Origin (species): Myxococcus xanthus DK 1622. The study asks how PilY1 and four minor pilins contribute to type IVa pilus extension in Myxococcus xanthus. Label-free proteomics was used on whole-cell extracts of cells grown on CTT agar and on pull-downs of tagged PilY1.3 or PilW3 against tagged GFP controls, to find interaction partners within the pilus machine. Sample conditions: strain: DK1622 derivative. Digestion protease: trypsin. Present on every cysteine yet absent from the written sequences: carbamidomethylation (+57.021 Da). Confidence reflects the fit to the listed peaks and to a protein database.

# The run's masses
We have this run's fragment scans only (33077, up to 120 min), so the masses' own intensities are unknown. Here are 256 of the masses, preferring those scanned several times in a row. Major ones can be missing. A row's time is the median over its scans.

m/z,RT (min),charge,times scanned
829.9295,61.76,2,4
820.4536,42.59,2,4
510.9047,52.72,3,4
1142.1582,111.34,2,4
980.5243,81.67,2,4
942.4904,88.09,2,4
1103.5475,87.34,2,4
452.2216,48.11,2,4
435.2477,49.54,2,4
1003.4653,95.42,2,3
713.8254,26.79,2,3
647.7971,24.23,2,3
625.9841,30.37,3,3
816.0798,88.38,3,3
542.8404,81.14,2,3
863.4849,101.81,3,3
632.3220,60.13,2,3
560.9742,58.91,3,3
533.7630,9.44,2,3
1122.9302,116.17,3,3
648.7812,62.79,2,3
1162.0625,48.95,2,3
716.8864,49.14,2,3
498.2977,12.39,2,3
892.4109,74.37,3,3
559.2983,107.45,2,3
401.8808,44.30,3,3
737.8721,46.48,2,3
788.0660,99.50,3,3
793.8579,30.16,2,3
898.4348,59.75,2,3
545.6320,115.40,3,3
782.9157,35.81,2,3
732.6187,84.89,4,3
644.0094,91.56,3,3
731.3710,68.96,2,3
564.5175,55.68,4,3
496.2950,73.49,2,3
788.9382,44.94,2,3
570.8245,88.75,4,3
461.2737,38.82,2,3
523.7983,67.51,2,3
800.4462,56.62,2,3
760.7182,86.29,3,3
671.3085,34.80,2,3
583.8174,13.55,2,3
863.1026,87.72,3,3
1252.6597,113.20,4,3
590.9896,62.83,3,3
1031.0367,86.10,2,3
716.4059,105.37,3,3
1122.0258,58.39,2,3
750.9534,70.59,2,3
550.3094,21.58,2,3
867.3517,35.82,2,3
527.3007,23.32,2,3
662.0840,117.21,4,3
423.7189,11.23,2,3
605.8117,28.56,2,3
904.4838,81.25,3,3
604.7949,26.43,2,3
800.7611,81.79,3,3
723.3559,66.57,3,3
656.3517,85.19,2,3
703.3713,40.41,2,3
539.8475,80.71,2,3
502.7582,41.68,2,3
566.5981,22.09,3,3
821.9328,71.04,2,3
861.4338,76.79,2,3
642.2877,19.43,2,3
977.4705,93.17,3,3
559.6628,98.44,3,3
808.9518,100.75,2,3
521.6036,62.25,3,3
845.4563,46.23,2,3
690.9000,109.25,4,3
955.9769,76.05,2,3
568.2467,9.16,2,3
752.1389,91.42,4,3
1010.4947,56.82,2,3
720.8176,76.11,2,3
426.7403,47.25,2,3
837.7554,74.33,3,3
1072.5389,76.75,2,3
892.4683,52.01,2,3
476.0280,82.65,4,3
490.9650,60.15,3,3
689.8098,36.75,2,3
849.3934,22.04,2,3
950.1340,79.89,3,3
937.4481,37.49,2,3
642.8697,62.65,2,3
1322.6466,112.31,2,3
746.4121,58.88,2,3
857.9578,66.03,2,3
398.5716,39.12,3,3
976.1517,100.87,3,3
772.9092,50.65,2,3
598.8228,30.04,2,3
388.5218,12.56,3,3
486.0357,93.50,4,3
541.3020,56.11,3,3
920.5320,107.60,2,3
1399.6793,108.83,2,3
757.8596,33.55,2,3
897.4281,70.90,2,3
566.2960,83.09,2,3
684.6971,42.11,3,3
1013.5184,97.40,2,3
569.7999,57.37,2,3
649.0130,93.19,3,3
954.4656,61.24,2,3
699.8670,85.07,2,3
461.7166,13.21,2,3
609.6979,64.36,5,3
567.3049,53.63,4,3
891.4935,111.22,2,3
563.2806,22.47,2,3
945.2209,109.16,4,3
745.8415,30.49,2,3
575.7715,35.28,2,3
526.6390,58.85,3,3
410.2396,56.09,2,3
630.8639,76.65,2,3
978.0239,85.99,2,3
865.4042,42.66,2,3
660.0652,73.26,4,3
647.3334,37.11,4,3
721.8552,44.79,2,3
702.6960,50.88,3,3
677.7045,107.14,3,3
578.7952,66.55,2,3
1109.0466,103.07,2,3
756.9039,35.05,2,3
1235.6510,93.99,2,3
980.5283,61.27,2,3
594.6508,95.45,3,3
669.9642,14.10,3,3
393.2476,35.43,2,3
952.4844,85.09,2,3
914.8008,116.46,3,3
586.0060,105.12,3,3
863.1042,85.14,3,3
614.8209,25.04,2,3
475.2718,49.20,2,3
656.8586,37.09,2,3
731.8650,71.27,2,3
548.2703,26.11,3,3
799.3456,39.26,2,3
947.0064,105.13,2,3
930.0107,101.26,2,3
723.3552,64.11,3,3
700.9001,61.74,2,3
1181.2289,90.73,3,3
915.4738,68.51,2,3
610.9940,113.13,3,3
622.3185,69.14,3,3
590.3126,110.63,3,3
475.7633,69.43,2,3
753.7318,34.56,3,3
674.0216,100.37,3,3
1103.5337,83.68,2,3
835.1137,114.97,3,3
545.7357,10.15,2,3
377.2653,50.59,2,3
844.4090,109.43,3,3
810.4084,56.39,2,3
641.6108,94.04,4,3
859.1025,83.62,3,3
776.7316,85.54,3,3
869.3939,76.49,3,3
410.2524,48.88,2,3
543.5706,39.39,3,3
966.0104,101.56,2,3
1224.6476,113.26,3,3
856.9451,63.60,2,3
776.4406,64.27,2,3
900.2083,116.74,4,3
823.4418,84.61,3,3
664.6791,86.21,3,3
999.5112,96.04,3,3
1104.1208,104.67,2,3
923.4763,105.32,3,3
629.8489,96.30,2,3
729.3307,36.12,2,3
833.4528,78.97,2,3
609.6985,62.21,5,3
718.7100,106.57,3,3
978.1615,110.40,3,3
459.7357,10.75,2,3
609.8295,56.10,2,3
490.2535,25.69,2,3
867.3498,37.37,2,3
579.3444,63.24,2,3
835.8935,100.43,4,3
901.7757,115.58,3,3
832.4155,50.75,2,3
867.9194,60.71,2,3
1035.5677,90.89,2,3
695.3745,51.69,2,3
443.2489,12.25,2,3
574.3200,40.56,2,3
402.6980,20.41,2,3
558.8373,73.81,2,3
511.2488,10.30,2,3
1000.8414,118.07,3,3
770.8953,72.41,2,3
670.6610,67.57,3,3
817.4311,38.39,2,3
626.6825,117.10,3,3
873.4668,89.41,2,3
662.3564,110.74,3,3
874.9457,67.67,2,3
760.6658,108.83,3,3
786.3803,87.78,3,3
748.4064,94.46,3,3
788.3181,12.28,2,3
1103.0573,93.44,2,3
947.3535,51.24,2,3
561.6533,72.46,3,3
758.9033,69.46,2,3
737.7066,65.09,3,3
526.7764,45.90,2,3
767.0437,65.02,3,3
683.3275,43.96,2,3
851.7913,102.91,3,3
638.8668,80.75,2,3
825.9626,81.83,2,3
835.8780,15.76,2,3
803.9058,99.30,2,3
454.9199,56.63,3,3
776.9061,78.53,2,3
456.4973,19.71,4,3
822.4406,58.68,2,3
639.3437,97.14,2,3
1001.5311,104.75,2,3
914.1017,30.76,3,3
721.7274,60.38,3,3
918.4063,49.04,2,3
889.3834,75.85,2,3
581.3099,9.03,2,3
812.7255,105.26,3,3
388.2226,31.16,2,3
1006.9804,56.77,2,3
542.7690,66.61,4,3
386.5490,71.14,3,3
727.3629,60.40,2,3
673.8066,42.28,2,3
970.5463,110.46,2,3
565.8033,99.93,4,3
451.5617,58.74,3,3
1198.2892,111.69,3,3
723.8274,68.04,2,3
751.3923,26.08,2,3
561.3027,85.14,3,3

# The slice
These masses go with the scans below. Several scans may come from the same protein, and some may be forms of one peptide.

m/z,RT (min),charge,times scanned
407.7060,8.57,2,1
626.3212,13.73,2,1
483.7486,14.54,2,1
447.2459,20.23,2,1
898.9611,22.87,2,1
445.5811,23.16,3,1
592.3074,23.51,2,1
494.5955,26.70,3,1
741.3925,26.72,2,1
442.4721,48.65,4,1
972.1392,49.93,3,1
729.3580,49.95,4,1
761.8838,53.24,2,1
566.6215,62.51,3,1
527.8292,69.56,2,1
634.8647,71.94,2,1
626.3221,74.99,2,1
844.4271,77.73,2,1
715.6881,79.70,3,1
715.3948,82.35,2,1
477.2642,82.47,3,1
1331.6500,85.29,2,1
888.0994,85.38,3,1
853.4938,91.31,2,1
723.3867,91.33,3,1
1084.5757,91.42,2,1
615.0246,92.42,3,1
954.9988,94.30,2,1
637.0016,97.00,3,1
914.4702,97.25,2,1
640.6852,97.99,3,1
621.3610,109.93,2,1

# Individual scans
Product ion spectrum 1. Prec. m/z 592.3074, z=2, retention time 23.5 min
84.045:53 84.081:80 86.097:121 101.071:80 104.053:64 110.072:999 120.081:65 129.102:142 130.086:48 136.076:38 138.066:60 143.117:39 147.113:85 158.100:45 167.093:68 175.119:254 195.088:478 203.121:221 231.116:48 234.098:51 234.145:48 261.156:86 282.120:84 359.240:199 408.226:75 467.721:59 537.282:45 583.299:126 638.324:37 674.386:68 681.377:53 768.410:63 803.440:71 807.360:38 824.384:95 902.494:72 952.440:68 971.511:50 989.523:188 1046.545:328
Likeliest peptide: HGSVETVDLAR (almost certain, 99%)
From: Aminopeptidase N (MXAN_0644, Q1DEL1)
Ions assigned: 175.119 = y1, 359.240 = y3, 674.386 = y6, 902.494 = y8, 989.523 = y9, 1046.545 = y10, 195.088 = b2, 282.120 = b3, 971.511 = y9-18, 807.360 = b8-18, 167.093 = a2, 583.299 = precursor-18^2+, 84.045 = imm. E-18, 86.097 = imm. L/I, 110.072 = imm. H

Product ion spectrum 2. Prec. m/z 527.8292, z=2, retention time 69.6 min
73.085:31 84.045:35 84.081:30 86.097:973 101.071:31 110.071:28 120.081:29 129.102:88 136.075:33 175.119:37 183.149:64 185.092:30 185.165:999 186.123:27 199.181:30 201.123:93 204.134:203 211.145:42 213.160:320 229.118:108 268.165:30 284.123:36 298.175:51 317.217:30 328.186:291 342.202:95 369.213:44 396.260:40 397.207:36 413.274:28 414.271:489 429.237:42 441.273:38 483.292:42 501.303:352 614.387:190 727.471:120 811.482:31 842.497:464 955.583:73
Likeliest peptide: VLDLISPIGK (almost certain, 99%)
From: Transcription termination factor Rho (rho, Q1D9H4)
Ions assigned: 204.134 = y2, 317.217 = y3, 414.271 = y4, 501.303 = y5, 614.387 = y6, 727.471 = y7, 842.497 = y8, 955.583 = y9, 213.160 = b2, 328.186 = b3, 441.273 = b4, 129.102 = y1-18, 186.123 = y2-18, 396.260 = y4-18, 483.292 = y5-18, 185.165 = a2, 413.274 = a4, 183.149 = internal PI-28, 185.092 = internal SP, 201.123 = internal IS, 211.145 = internal PI, 229.118 = internal LD, 268.165 = internal PIG, 298.175 = internal ISP, 342.202 = internal LDL, 429.237 = internal DLIS, 84.081 = imm. K-17, 86.097 = imm. L/I

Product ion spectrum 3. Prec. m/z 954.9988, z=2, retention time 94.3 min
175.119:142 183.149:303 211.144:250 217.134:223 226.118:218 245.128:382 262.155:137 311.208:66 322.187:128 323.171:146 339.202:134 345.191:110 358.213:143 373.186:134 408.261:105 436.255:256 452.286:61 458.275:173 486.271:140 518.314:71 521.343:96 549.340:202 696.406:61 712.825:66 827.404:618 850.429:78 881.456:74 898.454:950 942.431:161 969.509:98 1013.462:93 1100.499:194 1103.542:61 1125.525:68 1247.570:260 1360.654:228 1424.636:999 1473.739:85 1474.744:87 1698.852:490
Likeliest peptide: IPPGAILFSADGVGYEFR (almost certain, 99%)
From: non-specific serine/threonine protein kinase (MXAN_1234, Q1DCY0)
Ions assigned: 175.119 = y1, 322.187 = y2, 827.404 = y7, 942.431 = y8, 1013.462 = y9, 1100.499 = y10, 1247.570 = y11, 1360.654 = y12, 1473.739 = y13, 1698.852 = y16, 898.454 = y17^2+, 211.144 = b2, 436.255 = b5, 549.340 = b6, 183.149 = a2, 408.261 = a5, 521.343 = a6, 323.171 = internal PPGA, 339.202 = internal PGAI, 452.286 = internal PGAIL, 1474.744 = y13 iso1
Further peaks fit a co-eluting peptide: GAPFLPSDEDTFDVMLR [z=2] - 226.118 = b3, 373.186 = b4, 486.271 = b5, 518.314 = y4, 881.456 = y7, 1125.525 = y9, 1424.636 = y12

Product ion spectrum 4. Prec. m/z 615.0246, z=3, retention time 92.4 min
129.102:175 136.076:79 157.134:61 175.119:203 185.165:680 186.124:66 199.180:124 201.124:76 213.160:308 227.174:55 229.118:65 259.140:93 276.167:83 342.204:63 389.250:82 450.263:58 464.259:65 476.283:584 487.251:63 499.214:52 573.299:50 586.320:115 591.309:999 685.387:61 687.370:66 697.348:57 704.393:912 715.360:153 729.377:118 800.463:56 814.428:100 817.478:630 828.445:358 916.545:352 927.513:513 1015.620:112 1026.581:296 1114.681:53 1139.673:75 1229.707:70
Likeliest peptide: LVESGKDVVVLLDSITR (almost certain, 99%)
From: Transcription termination factor Rho (rho, Q1D9H4)
Ions assigned: 175.119 = y1, 276.167 = y2, 389.250 = y3, 476.283 = y4, 591.309 = y5, 704.393 = y6, 817.478 = y7, 916.545 = y8, 1015.620 = y9, 1114.681 = y10, 1229.707 = y11, 213.160 = b2, 342.204 = b3, 729.377 = b7, 828.445 = b8, 927.513 = b9, 464.259 = b9^2+, 1026.581 = b10, 1139.673 = b11, 259.140 = y2-17, 186.124 = y3-18^2+, 573.299 = y5-18, 687.370 = y6-17, 450.263 = y8-17^2+, 185.165 = a2, 199.180 = internal LL-28, 201.124 = internal SI, 227.174 = internal LL, 229.118 = internal VE

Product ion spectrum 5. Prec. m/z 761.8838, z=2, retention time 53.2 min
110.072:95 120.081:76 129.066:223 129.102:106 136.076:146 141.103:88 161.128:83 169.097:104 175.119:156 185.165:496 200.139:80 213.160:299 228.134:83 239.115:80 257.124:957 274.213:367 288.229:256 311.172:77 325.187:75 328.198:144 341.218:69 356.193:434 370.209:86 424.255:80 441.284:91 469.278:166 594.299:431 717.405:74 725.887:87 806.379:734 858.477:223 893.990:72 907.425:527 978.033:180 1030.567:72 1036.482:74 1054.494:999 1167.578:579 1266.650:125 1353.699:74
Likeliest peptide: GAQVLFTPDGQAYR (almost certain, 99%)
From: Transcription termination factor Rho (rho, Q1D9H4)
Ions assigned: 175.119 = y1, 594.299 = y5, 806.379 = y7, 907.425 = y8, 1054.494 = y9, 1167.578 = y10, 1266.650 = y11, 129.066 = b2, 257.124 = b3, 356.193 = b4, 469.278 = b5, 1036.482 = y9-18, 239.115 = b3-18, 328.198 = a4, 441.284 = a5, 185.165 = internal VL-28, 200.139 = internal QV-28, 213.160 = internal VL, 228.134 = internal QV, 341.218 = internal QVL, 120.081 = imm. F, 136.076 = imm. Y

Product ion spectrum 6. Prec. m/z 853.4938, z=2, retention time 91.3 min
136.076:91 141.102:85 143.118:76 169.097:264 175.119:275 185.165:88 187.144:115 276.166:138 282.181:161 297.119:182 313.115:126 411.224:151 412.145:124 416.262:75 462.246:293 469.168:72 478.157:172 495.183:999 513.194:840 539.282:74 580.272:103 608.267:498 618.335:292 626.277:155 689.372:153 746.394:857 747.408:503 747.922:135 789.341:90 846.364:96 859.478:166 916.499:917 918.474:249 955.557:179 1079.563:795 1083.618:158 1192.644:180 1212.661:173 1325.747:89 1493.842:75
Likeliest peptide: LVPALEQTPLLDAVAR (highly likely, 90%)
From: Aminopeptidase N (MXAN_0644, Q1DEL1)
Ions assigned: 175.119 = y1, 416.262 = y4, 955.557 = y9, 1083.618 = y10, 1212.661 = y11, 1325.747 = y12, 1493.842 = y14, 185.165 = a2

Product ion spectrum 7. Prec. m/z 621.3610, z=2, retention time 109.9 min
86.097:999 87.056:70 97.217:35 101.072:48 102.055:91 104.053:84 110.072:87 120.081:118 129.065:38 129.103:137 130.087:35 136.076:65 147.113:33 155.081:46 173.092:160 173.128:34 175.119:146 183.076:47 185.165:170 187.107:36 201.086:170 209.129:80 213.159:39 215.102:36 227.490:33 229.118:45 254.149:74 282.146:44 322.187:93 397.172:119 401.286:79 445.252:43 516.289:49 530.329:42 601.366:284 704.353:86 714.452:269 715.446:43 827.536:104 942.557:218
Likeliest peptide: EAVDLLAELLR (almost certain, 99%)
From: Aminopeptidase N (MXAN_0644, Q1DEL1)
Ions assigned: 175.119 = y1, 401.286 = y3, 530.329 = y4, 601.366 = y5, 714.452 = y6, 827.536 = y7, 942.557 = y8, 201.086 = b2, 183.076 = b2-18, 282.146 = b3-18, 397.172 = b4-18, 102.055 = a1, 173.092 = a2, 187.107 = internal VD-28, 215.102 = internal VD, 229.118 = internal DL, 86.097 = imm. L/I

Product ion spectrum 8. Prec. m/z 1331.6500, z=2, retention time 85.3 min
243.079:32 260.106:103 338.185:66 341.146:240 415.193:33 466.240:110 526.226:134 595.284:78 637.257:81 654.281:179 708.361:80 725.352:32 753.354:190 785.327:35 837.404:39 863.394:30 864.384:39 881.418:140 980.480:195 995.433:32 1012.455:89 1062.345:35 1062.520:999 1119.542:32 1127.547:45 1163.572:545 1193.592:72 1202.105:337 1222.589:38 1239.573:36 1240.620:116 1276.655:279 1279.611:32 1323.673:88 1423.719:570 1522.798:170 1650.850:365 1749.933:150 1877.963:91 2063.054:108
Likeliest peptide: MQPGADGQQVQVFLTPQELEQYR (almost certain, 99%)
From: Transcription termination factor Rho (rho, Q1D9H4)
Ions assigned: 338.185 = y2, 466.240 = y3, 595.284 = y4, 708.361 = y5, 837.404 = y6, 1062.520 = y8, 1163.572 = y9, 1276.655 = y10, 1423.719 = y11, 1522.798 = y12, 1650.850 = y13, 1749.933 = y14, 1877.963 = y15, 2063.054 = y17, 1202.105 = y21^2+, 260.106 = b2, 785.327 = b8, 1012.455 = b10, 1239.573 = b12, 1193.592 = y21-17^2+, 243.079 = b2-17, 995.433 = b10-17, 341.146 = internal PGAD, 526.226 = internal PGADGQ, 725.352 = internal PQELEQ

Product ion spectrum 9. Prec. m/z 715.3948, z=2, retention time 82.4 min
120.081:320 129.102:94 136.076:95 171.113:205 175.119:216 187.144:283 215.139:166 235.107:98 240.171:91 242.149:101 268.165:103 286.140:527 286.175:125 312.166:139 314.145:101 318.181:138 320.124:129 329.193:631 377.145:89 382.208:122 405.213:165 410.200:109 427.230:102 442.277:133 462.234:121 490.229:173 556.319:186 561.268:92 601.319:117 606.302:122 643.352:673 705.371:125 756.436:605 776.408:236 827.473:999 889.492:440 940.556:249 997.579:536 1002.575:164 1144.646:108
Likeliest peptide: LGDFGLALSNLPGR (almost certain, 99%)
From: non-specific serine/threonine protein kinase (MXAN_1234, Q1DCY0)
Ions assigned: 175.119 = y1, 329.193 = y3, 442.277 = y4, 556.319 = y5, 643.352 = y6, 756.436 = y7, 827.473 = y8, 940.556 = y9, 997.579 = y10, 1144.646 = y11, 171.113 = b2, 286.140 = b3, 490.229 = b5, 312.166 = y3-17, 462.234 = a5, 242.149 = internal GLA, 268.165 = internal LPG, 318.181 = internal FGL, 320.124 = internal GDF, 377.145 = internal GDFG, 382.208 = internal NLPG, 120.081 = imm. F

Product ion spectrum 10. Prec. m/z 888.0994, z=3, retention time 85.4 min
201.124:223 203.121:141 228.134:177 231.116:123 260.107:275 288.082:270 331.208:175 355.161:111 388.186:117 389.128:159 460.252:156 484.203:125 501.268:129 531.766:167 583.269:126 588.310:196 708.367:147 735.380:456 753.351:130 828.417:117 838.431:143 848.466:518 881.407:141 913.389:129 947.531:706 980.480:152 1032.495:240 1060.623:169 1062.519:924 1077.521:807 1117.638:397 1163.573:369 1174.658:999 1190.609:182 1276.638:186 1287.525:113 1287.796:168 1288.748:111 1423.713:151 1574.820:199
Same neutral mass as scan 8, in a different charge state and at about the same time. Recurring here: scan 8's b2, y5, y8, y9, y10 and y11.
Likeliest peptide: MQPGADGQQVQVFLTPQELEQYR (highly likely, 90%)
From: Transcription termination factor Rho (rho, Q1D9H4)
Ions assigned: 708.367 = y5, 1062.519 = y8, 531.766 = y8^2+, 1163.573 = y9, 1276.638 = y10, 1423.713 = y11, 260.107 = b2, 913.389 = b9, 355.161 = internal PQE

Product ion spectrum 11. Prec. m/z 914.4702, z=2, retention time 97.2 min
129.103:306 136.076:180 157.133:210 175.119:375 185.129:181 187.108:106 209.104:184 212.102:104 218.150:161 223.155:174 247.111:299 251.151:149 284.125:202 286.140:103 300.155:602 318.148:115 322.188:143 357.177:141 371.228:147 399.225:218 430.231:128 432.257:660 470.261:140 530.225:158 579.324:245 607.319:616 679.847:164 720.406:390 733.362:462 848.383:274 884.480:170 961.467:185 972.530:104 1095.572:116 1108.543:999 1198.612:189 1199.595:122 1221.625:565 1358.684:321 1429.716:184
Likeliest peptide: AIDVAHIFIDWDGTVR (almost certain, 99%)
From: non-specific serine/threonine protein kinase (MXAN_1234, Q1DCY0)
Ions assigned: 175.119 = y1, 432.257 = y4, 733.362 = y6, 848.383 = y7, 961.467 = y8, 1108.543 = y9, 1221.625 = y10, 1358.684 = y11, 679.847 = y11^2+, 1429.716 = y12, 185.129 = b2, 300.155 = b3, 399.225 = b4, 470.261 = b5, 607.319 = b6, 720.406 = b7, 1095.572 = b10, 157.133 = a2, 371.228 = a4, 579.324 = a6, 209.104 = internal AH, 223.155 = internal HI-28, 251.151 = internal HI, 286.140 = internal DVA, 322.188 = internal AHI, 530.225 = internal IDWD

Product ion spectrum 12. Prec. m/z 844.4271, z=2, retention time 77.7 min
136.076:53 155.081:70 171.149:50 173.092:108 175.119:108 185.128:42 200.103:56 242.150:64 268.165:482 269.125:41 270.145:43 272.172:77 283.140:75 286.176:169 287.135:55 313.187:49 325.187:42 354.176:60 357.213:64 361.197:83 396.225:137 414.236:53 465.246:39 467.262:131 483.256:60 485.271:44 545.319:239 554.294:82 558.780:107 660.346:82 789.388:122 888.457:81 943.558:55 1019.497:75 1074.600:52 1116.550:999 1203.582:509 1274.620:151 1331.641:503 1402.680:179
Likeliest peptide: ATLAGASPMVEDAIWR (almost certain, 99%)
From: non-specific serine/threonine protein kinase (MXAN_1234, Q1DCY0)
Ions assigned: 175.119 = y1, 361.197 = y2, 545.319 = y4, 660.346 = y5, 789.388 = y6, 888.457 = y7, 1019.497 = y8, 1116.550 = y9, 558.780 = y9^2+, 1203.582 = y10, 1274.620 = y11, 1331.641 = y12, 1402.680 = y13, 173.092 = b2, 286.176 = b3, 357.213 = b4, 414.236 = b5, 485.271 = b6, 155.081 = b2-18, 268.165 = b3-18, 396.225 = b5-18, 467.262 = b6-18, 554.294 = b7-18, 185.128 = internal LA, 200.103 = internal AGA, 242.150 = internal LAG, 287.135 = internal AGAS, 313.187 = internal LAGA

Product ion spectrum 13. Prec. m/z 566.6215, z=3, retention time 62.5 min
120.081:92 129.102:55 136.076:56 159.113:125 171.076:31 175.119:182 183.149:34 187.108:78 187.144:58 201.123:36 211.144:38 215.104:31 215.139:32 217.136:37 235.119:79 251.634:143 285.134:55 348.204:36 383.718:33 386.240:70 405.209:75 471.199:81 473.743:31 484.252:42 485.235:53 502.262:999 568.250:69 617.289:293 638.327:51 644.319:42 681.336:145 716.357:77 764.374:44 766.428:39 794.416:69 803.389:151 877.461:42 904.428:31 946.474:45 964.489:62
Likeliest peptide: LPHFADLTSVDPTER (almost certain, 99%)
From: Transcription termination factor Rho (rho, Q1D9H4)
Ions assigned: 175.119 = y1, 405.209 = y3, 502.262 = y4, 251.634 = y4^2+, 617.289 = y5, 716.357 = y6, 803.389 = y7, 904.428 = y8, 211.144 = b2, 348.204 = b3, 681.336 = b6, 794.416 = b7, 484.252 = y4-18, 485.235 = y4-17, 877.461 = b8-18, 964.489 = b9-18, 638.327 = b12-18^2+, 183.149 = a2, 766.428 = a7, 159.113 = internal SV-28, 187.108 = internal SV, 187.144 = internal LT-28, 215.104 = internal VD, 215.139 = internal LT, 235.119 = internal PH, 285.134 = internal HF, 471.199 = internal HFAD, 568.250 = internal PHFAD, 120.081 = imm. F

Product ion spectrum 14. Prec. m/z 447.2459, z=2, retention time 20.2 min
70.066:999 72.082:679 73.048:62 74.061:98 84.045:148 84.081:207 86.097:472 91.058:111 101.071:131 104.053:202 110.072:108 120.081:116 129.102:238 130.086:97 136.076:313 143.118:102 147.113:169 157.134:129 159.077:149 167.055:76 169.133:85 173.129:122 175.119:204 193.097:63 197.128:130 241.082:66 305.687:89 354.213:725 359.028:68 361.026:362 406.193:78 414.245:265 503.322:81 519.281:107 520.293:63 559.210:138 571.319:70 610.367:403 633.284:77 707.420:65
Likeliest peptide: DAPPVPAAR (almost certain, 99%)
From: Transcription termination factor Rho (rho, Q1D9H4)
Ions assigned: 175.119 = y1, 414.245 = y4, 610.367 = y6, 305.687 = y6^2+, 707.420 = y7, 354.213 = y7^2+, 159.077 = a2, 169.133 = internal PV-28, 197.128 = internal PV, 70.066 = imm. P, 72.082 = imm. V

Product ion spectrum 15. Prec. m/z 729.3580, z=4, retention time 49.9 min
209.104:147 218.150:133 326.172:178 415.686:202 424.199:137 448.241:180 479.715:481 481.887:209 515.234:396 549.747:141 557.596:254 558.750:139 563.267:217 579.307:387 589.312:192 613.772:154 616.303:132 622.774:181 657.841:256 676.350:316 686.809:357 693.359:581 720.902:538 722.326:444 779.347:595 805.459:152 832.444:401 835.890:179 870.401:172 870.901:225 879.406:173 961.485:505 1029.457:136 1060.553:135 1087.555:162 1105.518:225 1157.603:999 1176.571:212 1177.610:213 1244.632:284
Likeliest peptide: HAQHGGGGQQASQQANLSPVEGVLDTEAK (almost certain, 99%)
From: Transcription termination factor Rho (rho, Q1D9H4)
Ions assigned: 218.150 = y2, 448.241 = y4, 563.267 = y5, 676.350 = y6, 832.444 = y8, 961.485 = y9, 1060.553 = y10, 1157.603 = y11, 579.307 = y11^2+, 1244.632 = y12, 209.104 = b2, 415.686 = b9^2+, 479.715 = b10^2+, 1029.457 = b11, 515.234 = b11^2+, 558.750 = b12^2+, 622.774 = b13^2+, 686.809 = b14^2+, 722.326 = b15^2+, 481.887 = b15^3+, 779.347 = b16^2+, 835.890 = b17^2+, 557.596 = b17^3+, 879.406 = b18^2+, 1176.571 = b24^2+, 549.747 = b12-18^2+, 613.772 = b13-18^2+, 870.401 = b18-18^2+, 870.901 = b18-17^2+, 326.172 = internal PVE

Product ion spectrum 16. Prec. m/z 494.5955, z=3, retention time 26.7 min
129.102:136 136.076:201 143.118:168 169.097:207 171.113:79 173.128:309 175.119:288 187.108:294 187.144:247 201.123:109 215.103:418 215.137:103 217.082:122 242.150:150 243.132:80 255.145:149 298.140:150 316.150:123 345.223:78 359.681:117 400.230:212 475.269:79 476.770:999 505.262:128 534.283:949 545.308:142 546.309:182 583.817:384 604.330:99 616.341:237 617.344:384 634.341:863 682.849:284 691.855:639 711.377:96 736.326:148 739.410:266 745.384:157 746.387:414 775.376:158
Likeliest peptide: VDTVDGRPLEGAPR (almost certain, 99%)
From: Transcription termination factor Rho (rho, Q1D9H4)
Ions assigned: 175.119 = y1, 400.230 = y4, 739.410 = y7, 476.770 = y9^2+, 534.283 = y10^2+, 583.817 = y11^2+, 634.341 = y12^2+, 691.855 = y13^2+, 215.103 = b2, 316.150 = b3, 255.145 = y2-17, 682.849 = y13-18^2+, 298.140 = b3-18, 187.108 = a2, 169.097 = internal AP, 173.128 = internal TV-28, 201.123 = internal TV, 215.137 = internal LE-28, 217.082 = internal DT, 243.132 = internal LE
Further peaks fit a co-eluting peptide: AGLEAAEVAR [z=2] - 242.150 = b3, 345.223 = y3, 545.308 = y5, 616.341 = y6, 745.384 = y7

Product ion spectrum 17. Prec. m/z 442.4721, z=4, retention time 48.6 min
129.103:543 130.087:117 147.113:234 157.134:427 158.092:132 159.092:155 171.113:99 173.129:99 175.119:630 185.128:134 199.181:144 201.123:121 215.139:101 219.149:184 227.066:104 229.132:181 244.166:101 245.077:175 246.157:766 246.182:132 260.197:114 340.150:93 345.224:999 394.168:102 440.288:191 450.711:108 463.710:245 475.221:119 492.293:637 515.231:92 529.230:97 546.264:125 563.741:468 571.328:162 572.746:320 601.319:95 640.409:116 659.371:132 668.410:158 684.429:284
Likeliest peptide: EDLGPTHHGMSLFVAR (more likely than not, 65%); or EDLGPTHHGM[Oxidation]ALFVAR (less likely, 20%)
From: non-specific serine/threonine protein kinase (MXAN_1234, Q1DCY0), if the peptide is right
Ions assigned, taking the likeliest candidate: 175.119 = y1, 246.157 = y2, 345.224 = y3, 492.293 = y4, 245.077 = b2, 158.092 = y1-17, 229.132 = y2-17, 227.066 = b2-18, 340.150 = b3-18, 463.710 = b9-18^2+, 529.230 = b10-18^2+, 572.746 = b11-18^2+, 171.113 = internal LG, 173.129 = internal SL-28, 201.123 = internal SL

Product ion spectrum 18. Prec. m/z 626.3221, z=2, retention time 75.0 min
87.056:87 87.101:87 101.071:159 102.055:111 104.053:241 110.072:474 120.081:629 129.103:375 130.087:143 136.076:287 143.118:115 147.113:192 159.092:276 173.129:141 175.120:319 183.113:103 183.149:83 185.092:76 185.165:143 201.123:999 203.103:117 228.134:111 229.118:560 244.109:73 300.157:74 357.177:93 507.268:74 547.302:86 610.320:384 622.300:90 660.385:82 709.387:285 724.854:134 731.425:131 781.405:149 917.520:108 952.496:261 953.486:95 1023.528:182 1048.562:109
Likeliest peptide: DLAGWVGGTFTK (almost certain, 99%)
From: non-specific serine/threonine protein kinase (MXAN_1234, Q1DCY0)
Ions assigned: 147.113 = y1, 610.320 = y6, 709.387 = y7, 952.496 = y9, 1023.528 = y10, 229.118 = b2, 300.157 = b3, 357.177 = b4, 129.103 = y1-18, 130.087 = y1-17, 201.123 = a2, 244.109 = internal GW, 120.081 = imm. F, 159.092 = imm. W

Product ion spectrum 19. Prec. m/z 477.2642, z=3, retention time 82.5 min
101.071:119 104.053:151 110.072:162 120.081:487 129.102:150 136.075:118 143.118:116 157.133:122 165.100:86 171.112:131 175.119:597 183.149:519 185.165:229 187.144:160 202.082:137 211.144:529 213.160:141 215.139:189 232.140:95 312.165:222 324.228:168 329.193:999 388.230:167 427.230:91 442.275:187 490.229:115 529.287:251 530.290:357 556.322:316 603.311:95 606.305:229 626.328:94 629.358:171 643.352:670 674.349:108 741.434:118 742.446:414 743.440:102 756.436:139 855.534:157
Same neutral mass as scan 9, in a different charge state and at about the same time. Recurring here: scan 9's b2, b5, y1, y3, y4, y5, y6 and y7.
Likeliest peptide: LGDFGLALSNLPGR (almost certain, 99%)
From: non-specific serine/threonine protein kinase (MXAN_1234, Q1DCY0)
Ions assigned: 175.119 = y1, 232.140 = y2, 329.193 = y3, 165.100 = y3^2+, 442.275 = y4, 556.322 = y5, 643.352 = y6, 756.436 = y7, 171.112 = b2, 490.229 = b5, 603.311 = b6, 674.349 = b7, 312.165 = y3-17, 626.328 = y6-17, 143.118 = a2, 183.149 = internal LP-28, 202.082 = internal SN, 211.144 = internal LP, 120.081 = imm. F

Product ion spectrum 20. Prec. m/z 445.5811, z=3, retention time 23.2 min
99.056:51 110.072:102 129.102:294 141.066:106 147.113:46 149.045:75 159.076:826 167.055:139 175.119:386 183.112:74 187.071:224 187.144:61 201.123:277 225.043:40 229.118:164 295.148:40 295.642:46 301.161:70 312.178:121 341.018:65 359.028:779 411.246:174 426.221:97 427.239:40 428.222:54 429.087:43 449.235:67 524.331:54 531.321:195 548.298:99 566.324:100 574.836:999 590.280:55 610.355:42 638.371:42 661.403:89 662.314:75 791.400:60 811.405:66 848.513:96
Likeliest peptide: DASGRPLNIVHR (almost certain, 99%)
From: non-specific serine/threonine protein kinase (MXAN_1234, Q1DCY0)
Ions assigned: 175.119 = y1, 312.178 = y2, 411.246 = y3, 524.331 = y4, 638.371 = y5, 848.513 = y7, 531.321 = y9^2+, 574.836 = y10^2+, 610.355 = y11^2+, 187.071 = b2, 811.405 = b8, 295.148 = y2-17, 566.324 = y10-17^2+, 159.076 = a2, 301.161 = internal SGR, 110.072 = imm. H

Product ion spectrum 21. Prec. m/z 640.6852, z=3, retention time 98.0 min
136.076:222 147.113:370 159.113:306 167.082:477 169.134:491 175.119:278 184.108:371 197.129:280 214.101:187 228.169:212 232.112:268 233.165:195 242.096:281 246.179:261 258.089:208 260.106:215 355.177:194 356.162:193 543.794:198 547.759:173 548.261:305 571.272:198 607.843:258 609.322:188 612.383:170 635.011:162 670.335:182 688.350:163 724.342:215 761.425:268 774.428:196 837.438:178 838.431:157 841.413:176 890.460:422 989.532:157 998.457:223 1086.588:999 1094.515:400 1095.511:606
Likeliest peptide: QMLFSVKPVEAMEALVK (almost certain, 99%)
From: Transcription termination factor Rho (rho, Q1D9H4)
Ions assigned: 147.113 = y1, 246.179 = y2, 761.425 = y7, 890.460 = y8, 989.532 = y9, 1086.588 = y10, 543.794 = y10^2+, 607.843 = y11^2+, 774.428 = y14^2+, 260.106 = b2, 228.169 = y2-18, 242.096 = b2-18, 355.177 = b3-18, 356.162 = b3-17, 688.350 = b6-18, 232.112 = a2, 635.011 = precursor-17^3+, 169.134 = internal PV-28, 197.129 = internal PV

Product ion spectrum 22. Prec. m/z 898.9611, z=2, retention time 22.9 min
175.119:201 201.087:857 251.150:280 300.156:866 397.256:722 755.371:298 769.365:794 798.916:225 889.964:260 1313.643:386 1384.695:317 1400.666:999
Likeliest peptide: AEVLASSSDRPTADHLK (highly likely, 90%)
From: Transcription termination factor Rho (rho, Q1D9H4)
Ions assigned: 397.256 = y3, 1313.643 = y12, 798.916 = y15^2+, 201.087 = b2, 300.156 = b3, 1400.666 = b14, 769.365 = b15^2+, 889.964 = precursor-18^2+, 251.150 = internal HL

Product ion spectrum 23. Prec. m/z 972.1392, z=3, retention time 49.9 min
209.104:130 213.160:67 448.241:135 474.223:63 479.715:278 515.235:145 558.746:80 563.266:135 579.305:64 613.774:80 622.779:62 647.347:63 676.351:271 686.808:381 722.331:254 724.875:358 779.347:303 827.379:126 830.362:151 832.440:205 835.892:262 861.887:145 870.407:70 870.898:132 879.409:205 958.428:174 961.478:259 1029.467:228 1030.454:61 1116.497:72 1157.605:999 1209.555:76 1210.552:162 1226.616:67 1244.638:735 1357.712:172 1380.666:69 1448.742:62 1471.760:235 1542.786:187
Same neutral mass as scan 15, in a different charge state and at about the same time. Recurring here: that scan's y4, y5, y6, y8, y9, y11, y11^2+ and y12.
Likeliest peptide: HAQHGGGGQQASQQANLSPVEGVLDTEAK (almost certain, 99%)
From: Transcription termination factor Rho (rho, Q1D9H4)
Ions assigned: 448.241 = y4, 563.266 = y5, 676.351 = y6, 832.440 = y8, 961.478 = y9, 1157.605 = y11, 579.305 = y11^2+, 1244.638 = y12, 1357.712 = y13, 1471.760 = y14, 1542.786 = y15, 209.104 = b2, 474.223 = b4, 830.362 = b9, 958.428 = b10, 479.715 = b10^2+, 1029.467 = b11, 515.235 = b11^2+, 1116.497 = b12, 558.746 = b12^2+, 622.779 = b13^2+, 686.808 = b14^2+, 722.331 = b15^2+, 779.347 = b16^2+, 835.892 = b17^2+, 879.409 = b18^2+, 1226.616 = y12-18, 1380.666 = y28-17^2+, 613.774 = b13-18^2+, 827.379 = b17-17^2+, 870.407 = b18-18^2+, 870.898 = b18-17^2+, 213.160 = internal VL

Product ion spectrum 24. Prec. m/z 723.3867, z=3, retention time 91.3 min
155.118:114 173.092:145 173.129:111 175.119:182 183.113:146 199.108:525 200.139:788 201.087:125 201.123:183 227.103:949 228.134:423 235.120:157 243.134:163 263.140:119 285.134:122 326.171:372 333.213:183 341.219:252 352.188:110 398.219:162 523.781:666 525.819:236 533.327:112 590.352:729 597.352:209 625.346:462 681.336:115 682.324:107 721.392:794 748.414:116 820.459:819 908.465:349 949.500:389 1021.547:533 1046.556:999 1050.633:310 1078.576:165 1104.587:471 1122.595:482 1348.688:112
Likeliest peptide: NLLFHPDALTPEVMGSLSVK (about even, 50%); or NLLFHPDAITPEVMGSLSVK (about even, 50%)
From: non-specific serine/threonine protein kinase (MXAN_1234, Q1DCY0)
Ions assigned, taking the likeliest candidate: 333.213 = y3, 533.327 = y5, 590.352 = y6, 721.392 = y7, 820.459 = y8, 949.500 = y9, 1046.556 = y10, 523.781 = y10^2+, 228.134 = b2, 341.219 = b3, 625.346 = b5, 908.465 = b8, 1021.547 = b9, 1122.595 = b10, 1348.688 = b12, 1104.587 = b10-18, 200.139 = a2, 597.352 = a5, 173.129 = internal SL-28, 183.113 = internal SL-18, 199.108 = internal TP, 201.123 = internal SL, 227.103 = internal PE, 235.120 = internal HP, 285.134 = internal FH, 326.171 = internal PEV, 398.219 = internal LFH

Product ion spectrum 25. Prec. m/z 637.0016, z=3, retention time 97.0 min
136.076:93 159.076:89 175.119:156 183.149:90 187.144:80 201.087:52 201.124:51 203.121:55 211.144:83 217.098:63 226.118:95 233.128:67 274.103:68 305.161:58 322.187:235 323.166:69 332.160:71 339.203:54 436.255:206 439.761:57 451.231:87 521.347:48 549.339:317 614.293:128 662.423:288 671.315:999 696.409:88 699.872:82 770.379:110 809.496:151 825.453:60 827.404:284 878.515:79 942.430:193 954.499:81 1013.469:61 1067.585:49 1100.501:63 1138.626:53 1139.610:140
Same neutral mass as scan 3, in a different charge state, but 3 min later. The peaks in common include scan 3's b5, b6, y1, y2, y7, y8, y9 and y10.
Likeliest peptide: IPPGAILFSADGVGYEFR (almost certain, 99%)
From: non-specific serine/threonine protein kinase (MXAN_1234, Q1DCY0)
Ions assigned: 175.119 = y1, 322.187 = y2, 451.231 = y3, 226.118 = y3^2+, 614.293 = y4, 671.315 = y5, 770.379 = y6, 827.404 = y7, 942.430 = y8, 1013.469 = y9, 1100.501 = y10, 211.144 = b2, 436.255 = b5, 549.339 = b6, 662.423 = b7, 809.496 = b8, 1139.610 = b12, 305.161 = y2-17, 878.515 = b9-18, 183.149 = a2, 521.347 = a6, 159.076 = internal SA, 274.103 = internal SAD, 339.203 = internal PGAI, 136.076 = imm. Y

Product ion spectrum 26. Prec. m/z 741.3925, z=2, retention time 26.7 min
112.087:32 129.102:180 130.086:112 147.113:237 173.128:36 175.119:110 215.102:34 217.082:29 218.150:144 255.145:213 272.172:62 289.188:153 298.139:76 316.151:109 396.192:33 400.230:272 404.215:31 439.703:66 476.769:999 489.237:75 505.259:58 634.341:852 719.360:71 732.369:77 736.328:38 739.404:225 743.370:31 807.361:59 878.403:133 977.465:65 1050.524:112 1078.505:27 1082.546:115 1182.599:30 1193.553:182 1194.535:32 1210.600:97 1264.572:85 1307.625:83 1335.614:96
Same neutral mass as scan 16, in a different charge state and at about the same time. The peaks in common include scan 16's b2, b3, y1, y4, y7, y9^2+ and y12^2+.
Likeliest peptide: VDTVDGRPLEGAPR (almost certain, 99%)
From: Transcription termination factor Rho (rho, Q1D9H4)
Ions assigned: 175.119 = y1, 272.172 = y2, 400.230 = y4, 739.404 = y7, 476.769 = y9^2+, 634.341 = y12^2+, 215.102 = b2, 316.151 = b3, 743.370 = b7, 1082.546 = b10, 1210.600 = b12, 255.145 = y2-17, 1050.524 = y10-17, 298.139 = b3-18, 217.082 = internal DT, 112.087 = imm. R-17
Further peaks fit a co-eluting peptide: TRDAYEAAVTDAAK [z=2] - 147.113 = y1, 218.150 = y2, 289.188 = y3, 404.215 = y4, 505.259 = y5, 736.328 = b6, 807.361 = b7, 878.403 = b8, 977.465 = b9, 1264.572 = b12, 1335.614 = b13

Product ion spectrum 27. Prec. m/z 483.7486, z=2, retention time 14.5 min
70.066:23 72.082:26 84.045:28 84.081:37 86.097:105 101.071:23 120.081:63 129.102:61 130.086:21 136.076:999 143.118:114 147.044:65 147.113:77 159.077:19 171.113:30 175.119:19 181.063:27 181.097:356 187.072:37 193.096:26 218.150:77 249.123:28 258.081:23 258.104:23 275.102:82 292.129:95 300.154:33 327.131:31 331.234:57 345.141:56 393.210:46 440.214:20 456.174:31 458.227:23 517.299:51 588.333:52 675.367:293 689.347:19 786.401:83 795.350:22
Likeliest peptide: YQSAGELAK (almost certain, 99%)
From: non-specific serine/threonine protein kinase (MXAN_1234, Q1DCY0)
Ions assigned: 147.113 = y1, 218.150 = y2, 331.234 = y3, 517.299 = y5, 588.333 = y6, 675.367 = y7, 292.129 = b2, 129.102 = y1-18, 130.086 = y1-17, 786.401 = y8-17, 393.210 = y8-18^2+, 275.102 = b2-17, 159.077 = internal SA, 187.072 = internal GE, 300.154 = internal GEL, 345.141 = internal SAGE, 84.045 = imm. E-18, 84.081 = imm. K-17, 86.097 = imm. L/I, 101.071 = imm. Q, 136.076 = imm. Y

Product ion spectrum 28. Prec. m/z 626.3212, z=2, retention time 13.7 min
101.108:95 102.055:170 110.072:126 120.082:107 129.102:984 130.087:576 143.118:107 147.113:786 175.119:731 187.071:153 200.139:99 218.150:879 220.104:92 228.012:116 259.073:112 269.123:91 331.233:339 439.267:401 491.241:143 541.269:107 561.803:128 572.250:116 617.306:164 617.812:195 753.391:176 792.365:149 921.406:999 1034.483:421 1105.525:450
Compared with scan 27, the neutral mass is about 285.15 Da heavier. The peaks in common include that scan's y1, y2 and y3.
Likeliest peptide: ERYQSAGELAK (almost certain, 99%)
From: non-specific serine/threonine protein kinase (MXAN_1234, Q1DCY0)
Ions assigned: 147.113 = y1, 218.150 = y2, 331.233 = y3, 561.803 = y10^2+, 792.365 = b7, 921.406 = b8, 1034.483 = b9, 1105.525 = b10, 129.102 = y1-18, 130.087 = y1-17, 200.139 = y2-18, 269.123 = b2-17, 102.055 = a1, 617.306 = precursor-18^2+, 617.812 = precursor-17^2+, 187.071 = internal GE, 101.108 = imm. K

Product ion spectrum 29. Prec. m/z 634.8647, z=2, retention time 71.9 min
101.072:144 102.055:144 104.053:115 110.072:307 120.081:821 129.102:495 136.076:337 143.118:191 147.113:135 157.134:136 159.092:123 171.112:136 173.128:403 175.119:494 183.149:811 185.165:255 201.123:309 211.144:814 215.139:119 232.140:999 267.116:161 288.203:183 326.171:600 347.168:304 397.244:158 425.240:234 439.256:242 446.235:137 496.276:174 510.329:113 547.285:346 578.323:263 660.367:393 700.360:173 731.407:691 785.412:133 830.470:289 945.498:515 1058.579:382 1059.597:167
Likeliest peptide: LPLDVALTVDGR (almost certain, 99%)
From: Aminopeptidase N (MXAN_0644, Q1DEL1)
Ions assigned: 175.119 = y1, 232.140 = y2, 347.168 = y3, 446.235 = y4, 547.285 = y5, 660.367 = y6, 731.407 = y7, 830.470 = y8, 945.498 = y9, 1058.579 = y10, 578.323 = y11^2+, 211.144 = b2, 439.256 = b4, 183.149 = a2, 143.118 = internal VA-28, 171.112 = internal VA, 173.128 = internal TV-28, 201.123 = internal TV, 215.139 = internal LT, 326.171 = internal PLD, 425.240 = internal PLDV, 496.276 = internal PLDVA

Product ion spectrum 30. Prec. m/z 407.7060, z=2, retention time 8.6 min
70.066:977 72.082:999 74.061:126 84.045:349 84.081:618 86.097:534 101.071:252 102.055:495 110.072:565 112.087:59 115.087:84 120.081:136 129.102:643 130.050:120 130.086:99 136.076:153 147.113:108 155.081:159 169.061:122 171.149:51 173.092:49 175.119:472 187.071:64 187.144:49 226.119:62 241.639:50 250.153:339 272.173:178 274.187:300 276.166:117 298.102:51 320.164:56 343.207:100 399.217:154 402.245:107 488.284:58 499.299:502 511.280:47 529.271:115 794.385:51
Likeliest peptide: EGEPQVR (almost certain, 99%)
From: Aminopeptidase N (MXAN_0644, Q1DEL1)
Ions assigned: 175.119 = y1, 274.187 = y2, 402.245 = y3, 499.299 = y4, 250.153 = y4^2+, 187.071 = b2, 241.639 = y4-17^2+, 169.061 = b2-18, 298.102 = b3-18, 102.055 = a1, 226.119 = internal PQ, 70.066 = imm. P, 72.082 = imm. V, 84.045 = imm. E-18, 101.071 = imm. Q, 112.087 = imm. R-17

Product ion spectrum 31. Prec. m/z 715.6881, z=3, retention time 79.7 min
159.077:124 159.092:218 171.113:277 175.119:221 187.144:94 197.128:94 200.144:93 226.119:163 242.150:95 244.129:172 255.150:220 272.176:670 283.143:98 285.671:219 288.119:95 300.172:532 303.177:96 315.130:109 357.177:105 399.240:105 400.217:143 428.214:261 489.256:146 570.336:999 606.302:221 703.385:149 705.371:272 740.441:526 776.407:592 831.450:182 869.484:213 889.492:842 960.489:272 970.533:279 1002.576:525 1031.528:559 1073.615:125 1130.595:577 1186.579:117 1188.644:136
Likeliest peptide: AATLTDADVDAMTEGLPQGLR (highly likely, 90%)
From: non-specific serine/threonine protein kinase (MXAN_1234, Q1DCY0)
Ions assigned: 175.119 = y1, 570.336 = y5, 285.671 = y5^2+, 740.441 = y7, 869.484 = y8, 970.533 = y9, 244.129 = b3, 226.119 = b3-18, 283.143 = internal PQG, 288.119 = internal TDA
Further peaks fit a co-eluting peptide: WLVAEQTLWAGR [z=2] - 300.172 = b2, 303.177 = y3, 399.240 = b3, 489.256 = y4, 703.385 = y6, 831.450 = y7, 960.489 = y8, 1031.528 = y9, 1130.595 = y10

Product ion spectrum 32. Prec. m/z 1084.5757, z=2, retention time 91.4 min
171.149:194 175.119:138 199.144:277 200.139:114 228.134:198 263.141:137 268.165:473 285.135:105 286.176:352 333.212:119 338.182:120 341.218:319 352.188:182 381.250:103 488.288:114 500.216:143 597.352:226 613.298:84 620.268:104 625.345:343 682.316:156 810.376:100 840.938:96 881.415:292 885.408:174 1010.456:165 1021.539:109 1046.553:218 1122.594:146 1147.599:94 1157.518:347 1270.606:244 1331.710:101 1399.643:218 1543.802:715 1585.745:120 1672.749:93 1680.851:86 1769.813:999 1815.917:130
Likeliest peptide: NLLFHPDALTPEVMGSLSVK (about even, 45%); or NLLFHPDAITPEVMGSLSVK (about even, 45%)
From: non-specific serine/threonine protein kinase (MXAN_1234, Q1DCY0)
Ions assigned, taking the likeliest candidate: 333.212 = y3, 1046.553 = y10, 1147.599 = y11, 1331.710 = y13, 1543.802 = y15, 1680.851 = y16, 840.938 = y16^2+, 228.134 = b2, 341.218 = b3, 488.288 = b4, 625.345 = b5, 1021.539 = b9, 1122.594 = b10, 200.139 = a2, 597.352 = a5, 268.165 = internal ALT-18, 286.176 = internal ALT

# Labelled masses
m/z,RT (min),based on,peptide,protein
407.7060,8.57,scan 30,EGEPQVR,Aminopeptidase N (Q1DEL1)
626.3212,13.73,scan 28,ERYQSAGELAK,non-specific serine/threonine protein kinase (Q1DCY0)
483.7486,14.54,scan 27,YQSAGELAK,non-specific serine/threonine protein kinase (Q1DCY0)
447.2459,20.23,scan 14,DAPPVPAAR,rho
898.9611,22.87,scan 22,AEVLASSSDRPTADHLK,rho
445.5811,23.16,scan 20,DASGRPLNIVHR,non-specific serine/threonine protein kinase (Q1DCY0)
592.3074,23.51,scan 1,HGSVETVDLAR,Aminopeptidase N (Q1DEL1)
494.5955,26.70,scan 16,VDTVDGRPLEGAPR,rho
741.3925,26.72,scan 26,VDTVDGRPLEGAPR,rho
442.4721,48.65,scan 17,EDLGPTHHGMSLFVAR (uncertain),"non-specific serine/threonine protein kinase (Q1DCY0), if the peptide is right"
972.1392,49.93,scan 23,HAQHGGGGQQASQQANLSPVEGVLDTEAK,rho
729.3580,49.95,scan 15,HAQHGGGGQQASQQANLSPVEGVLDTEAK,rho
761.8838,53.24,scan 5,GAQVLFTPDGQAYR,rho
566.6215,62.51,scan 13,LPHFADLTSVDPTER,rho
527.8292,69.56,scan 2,VLDLISPIGK,rho
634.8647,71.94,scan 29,LPLDVALTVDGR,Aminopeptidase N (Q1DEL1)
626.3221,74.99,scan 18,DLAGWVGGTFTK,non-specific serine/threonine protein kinase (Q1DCY0)
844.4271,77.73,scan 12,ATLAGASPMVEDAIWR,non-specific serine/threonine protein kinase (Q1DCY0)
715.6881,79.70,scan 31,AATLTDADVDAMTEGLPQGLR,non-specific serine/threonine protein kinase (Q1DCY0)
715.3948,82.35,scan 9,LGDFGLALSNLPGR,non-specific serine/threonine protein kinase (Q1DCY0)
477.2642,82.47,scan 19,LGDFGLALSNLPGR,non-specific serine/threonine protein kinase (Q1DCY0)
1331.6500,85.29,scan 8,MQPGADGQQVQVFLTPQELEQYR,rho
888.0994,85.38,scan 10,MQPGADGQQVQVFLTPQELEQYR,rho
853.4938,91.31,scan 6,LVPALEQTPLLDAVAR,Aminopeptidase N (Q1DEL1)
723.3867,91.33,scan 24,NLLFHPDALTPEVMGSLSVK (I or L uncertain),non-specific serine/threonine protein kinase (Q1DCY0)
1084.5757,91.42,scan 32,NLLFHPDALTPEVMGSLSVK (I or L uncertain),non-specific serine/threonine protein kinase (Q1DCY0)
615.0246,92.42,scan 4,LVESGKDVVVLLDSITR,rho
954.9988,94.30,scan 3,IPPGAILFSADGVGYEFR,non-specific serine/threonine protein kinase (Q1DCY0)
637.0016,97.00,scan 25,IPPGAILFSADGVGYEFR,non-specific serine/threonine protein kinase (Q1DCY0)
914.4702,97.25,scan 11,AIDVAHIFIDWDGTVR,non-specific serine/threonine protein kinase (Q1DCY0)
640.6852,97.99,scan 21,QMLFSVKPVEAMEALVK,rho
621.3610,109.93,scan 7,EAVDLLAELLR,Aminopeptidase N (Q1DEL1)

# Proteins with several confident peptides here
- Scans 1, 6, 7, 29 and 30: 5 peptides of Aminopeptidase N (MXAN_0644, Q1DEL1). These scans cover residues 427-437, 495-506, 748-758, 780-795 and 807-813 of its 882 residues.
- Scans 2, 4, 5, 8, 10, 13, 14, 15, 16, 21, 22, 23 and 26: 10 peptides of Transcription termination factor Rho (rho, Q1D9H4). These scans cover residues 62-70, 123-159, 187-215, 269-297, 311-320, 375-391, 403-419 and 535-551 of its 566 residues.
- Scans 3, 9, 11, 12, 18, 19, 20, 24, 25, 27, 28, 31 and 32: 10 peptides of non-specific serine/threonine protein kinase (MXAN_1234, Q1DCY0). These scans cover residues 29-46, 175-216, 262-281, 293-329 and 342-364 of its 404 residues. Scan 17 may belong here too.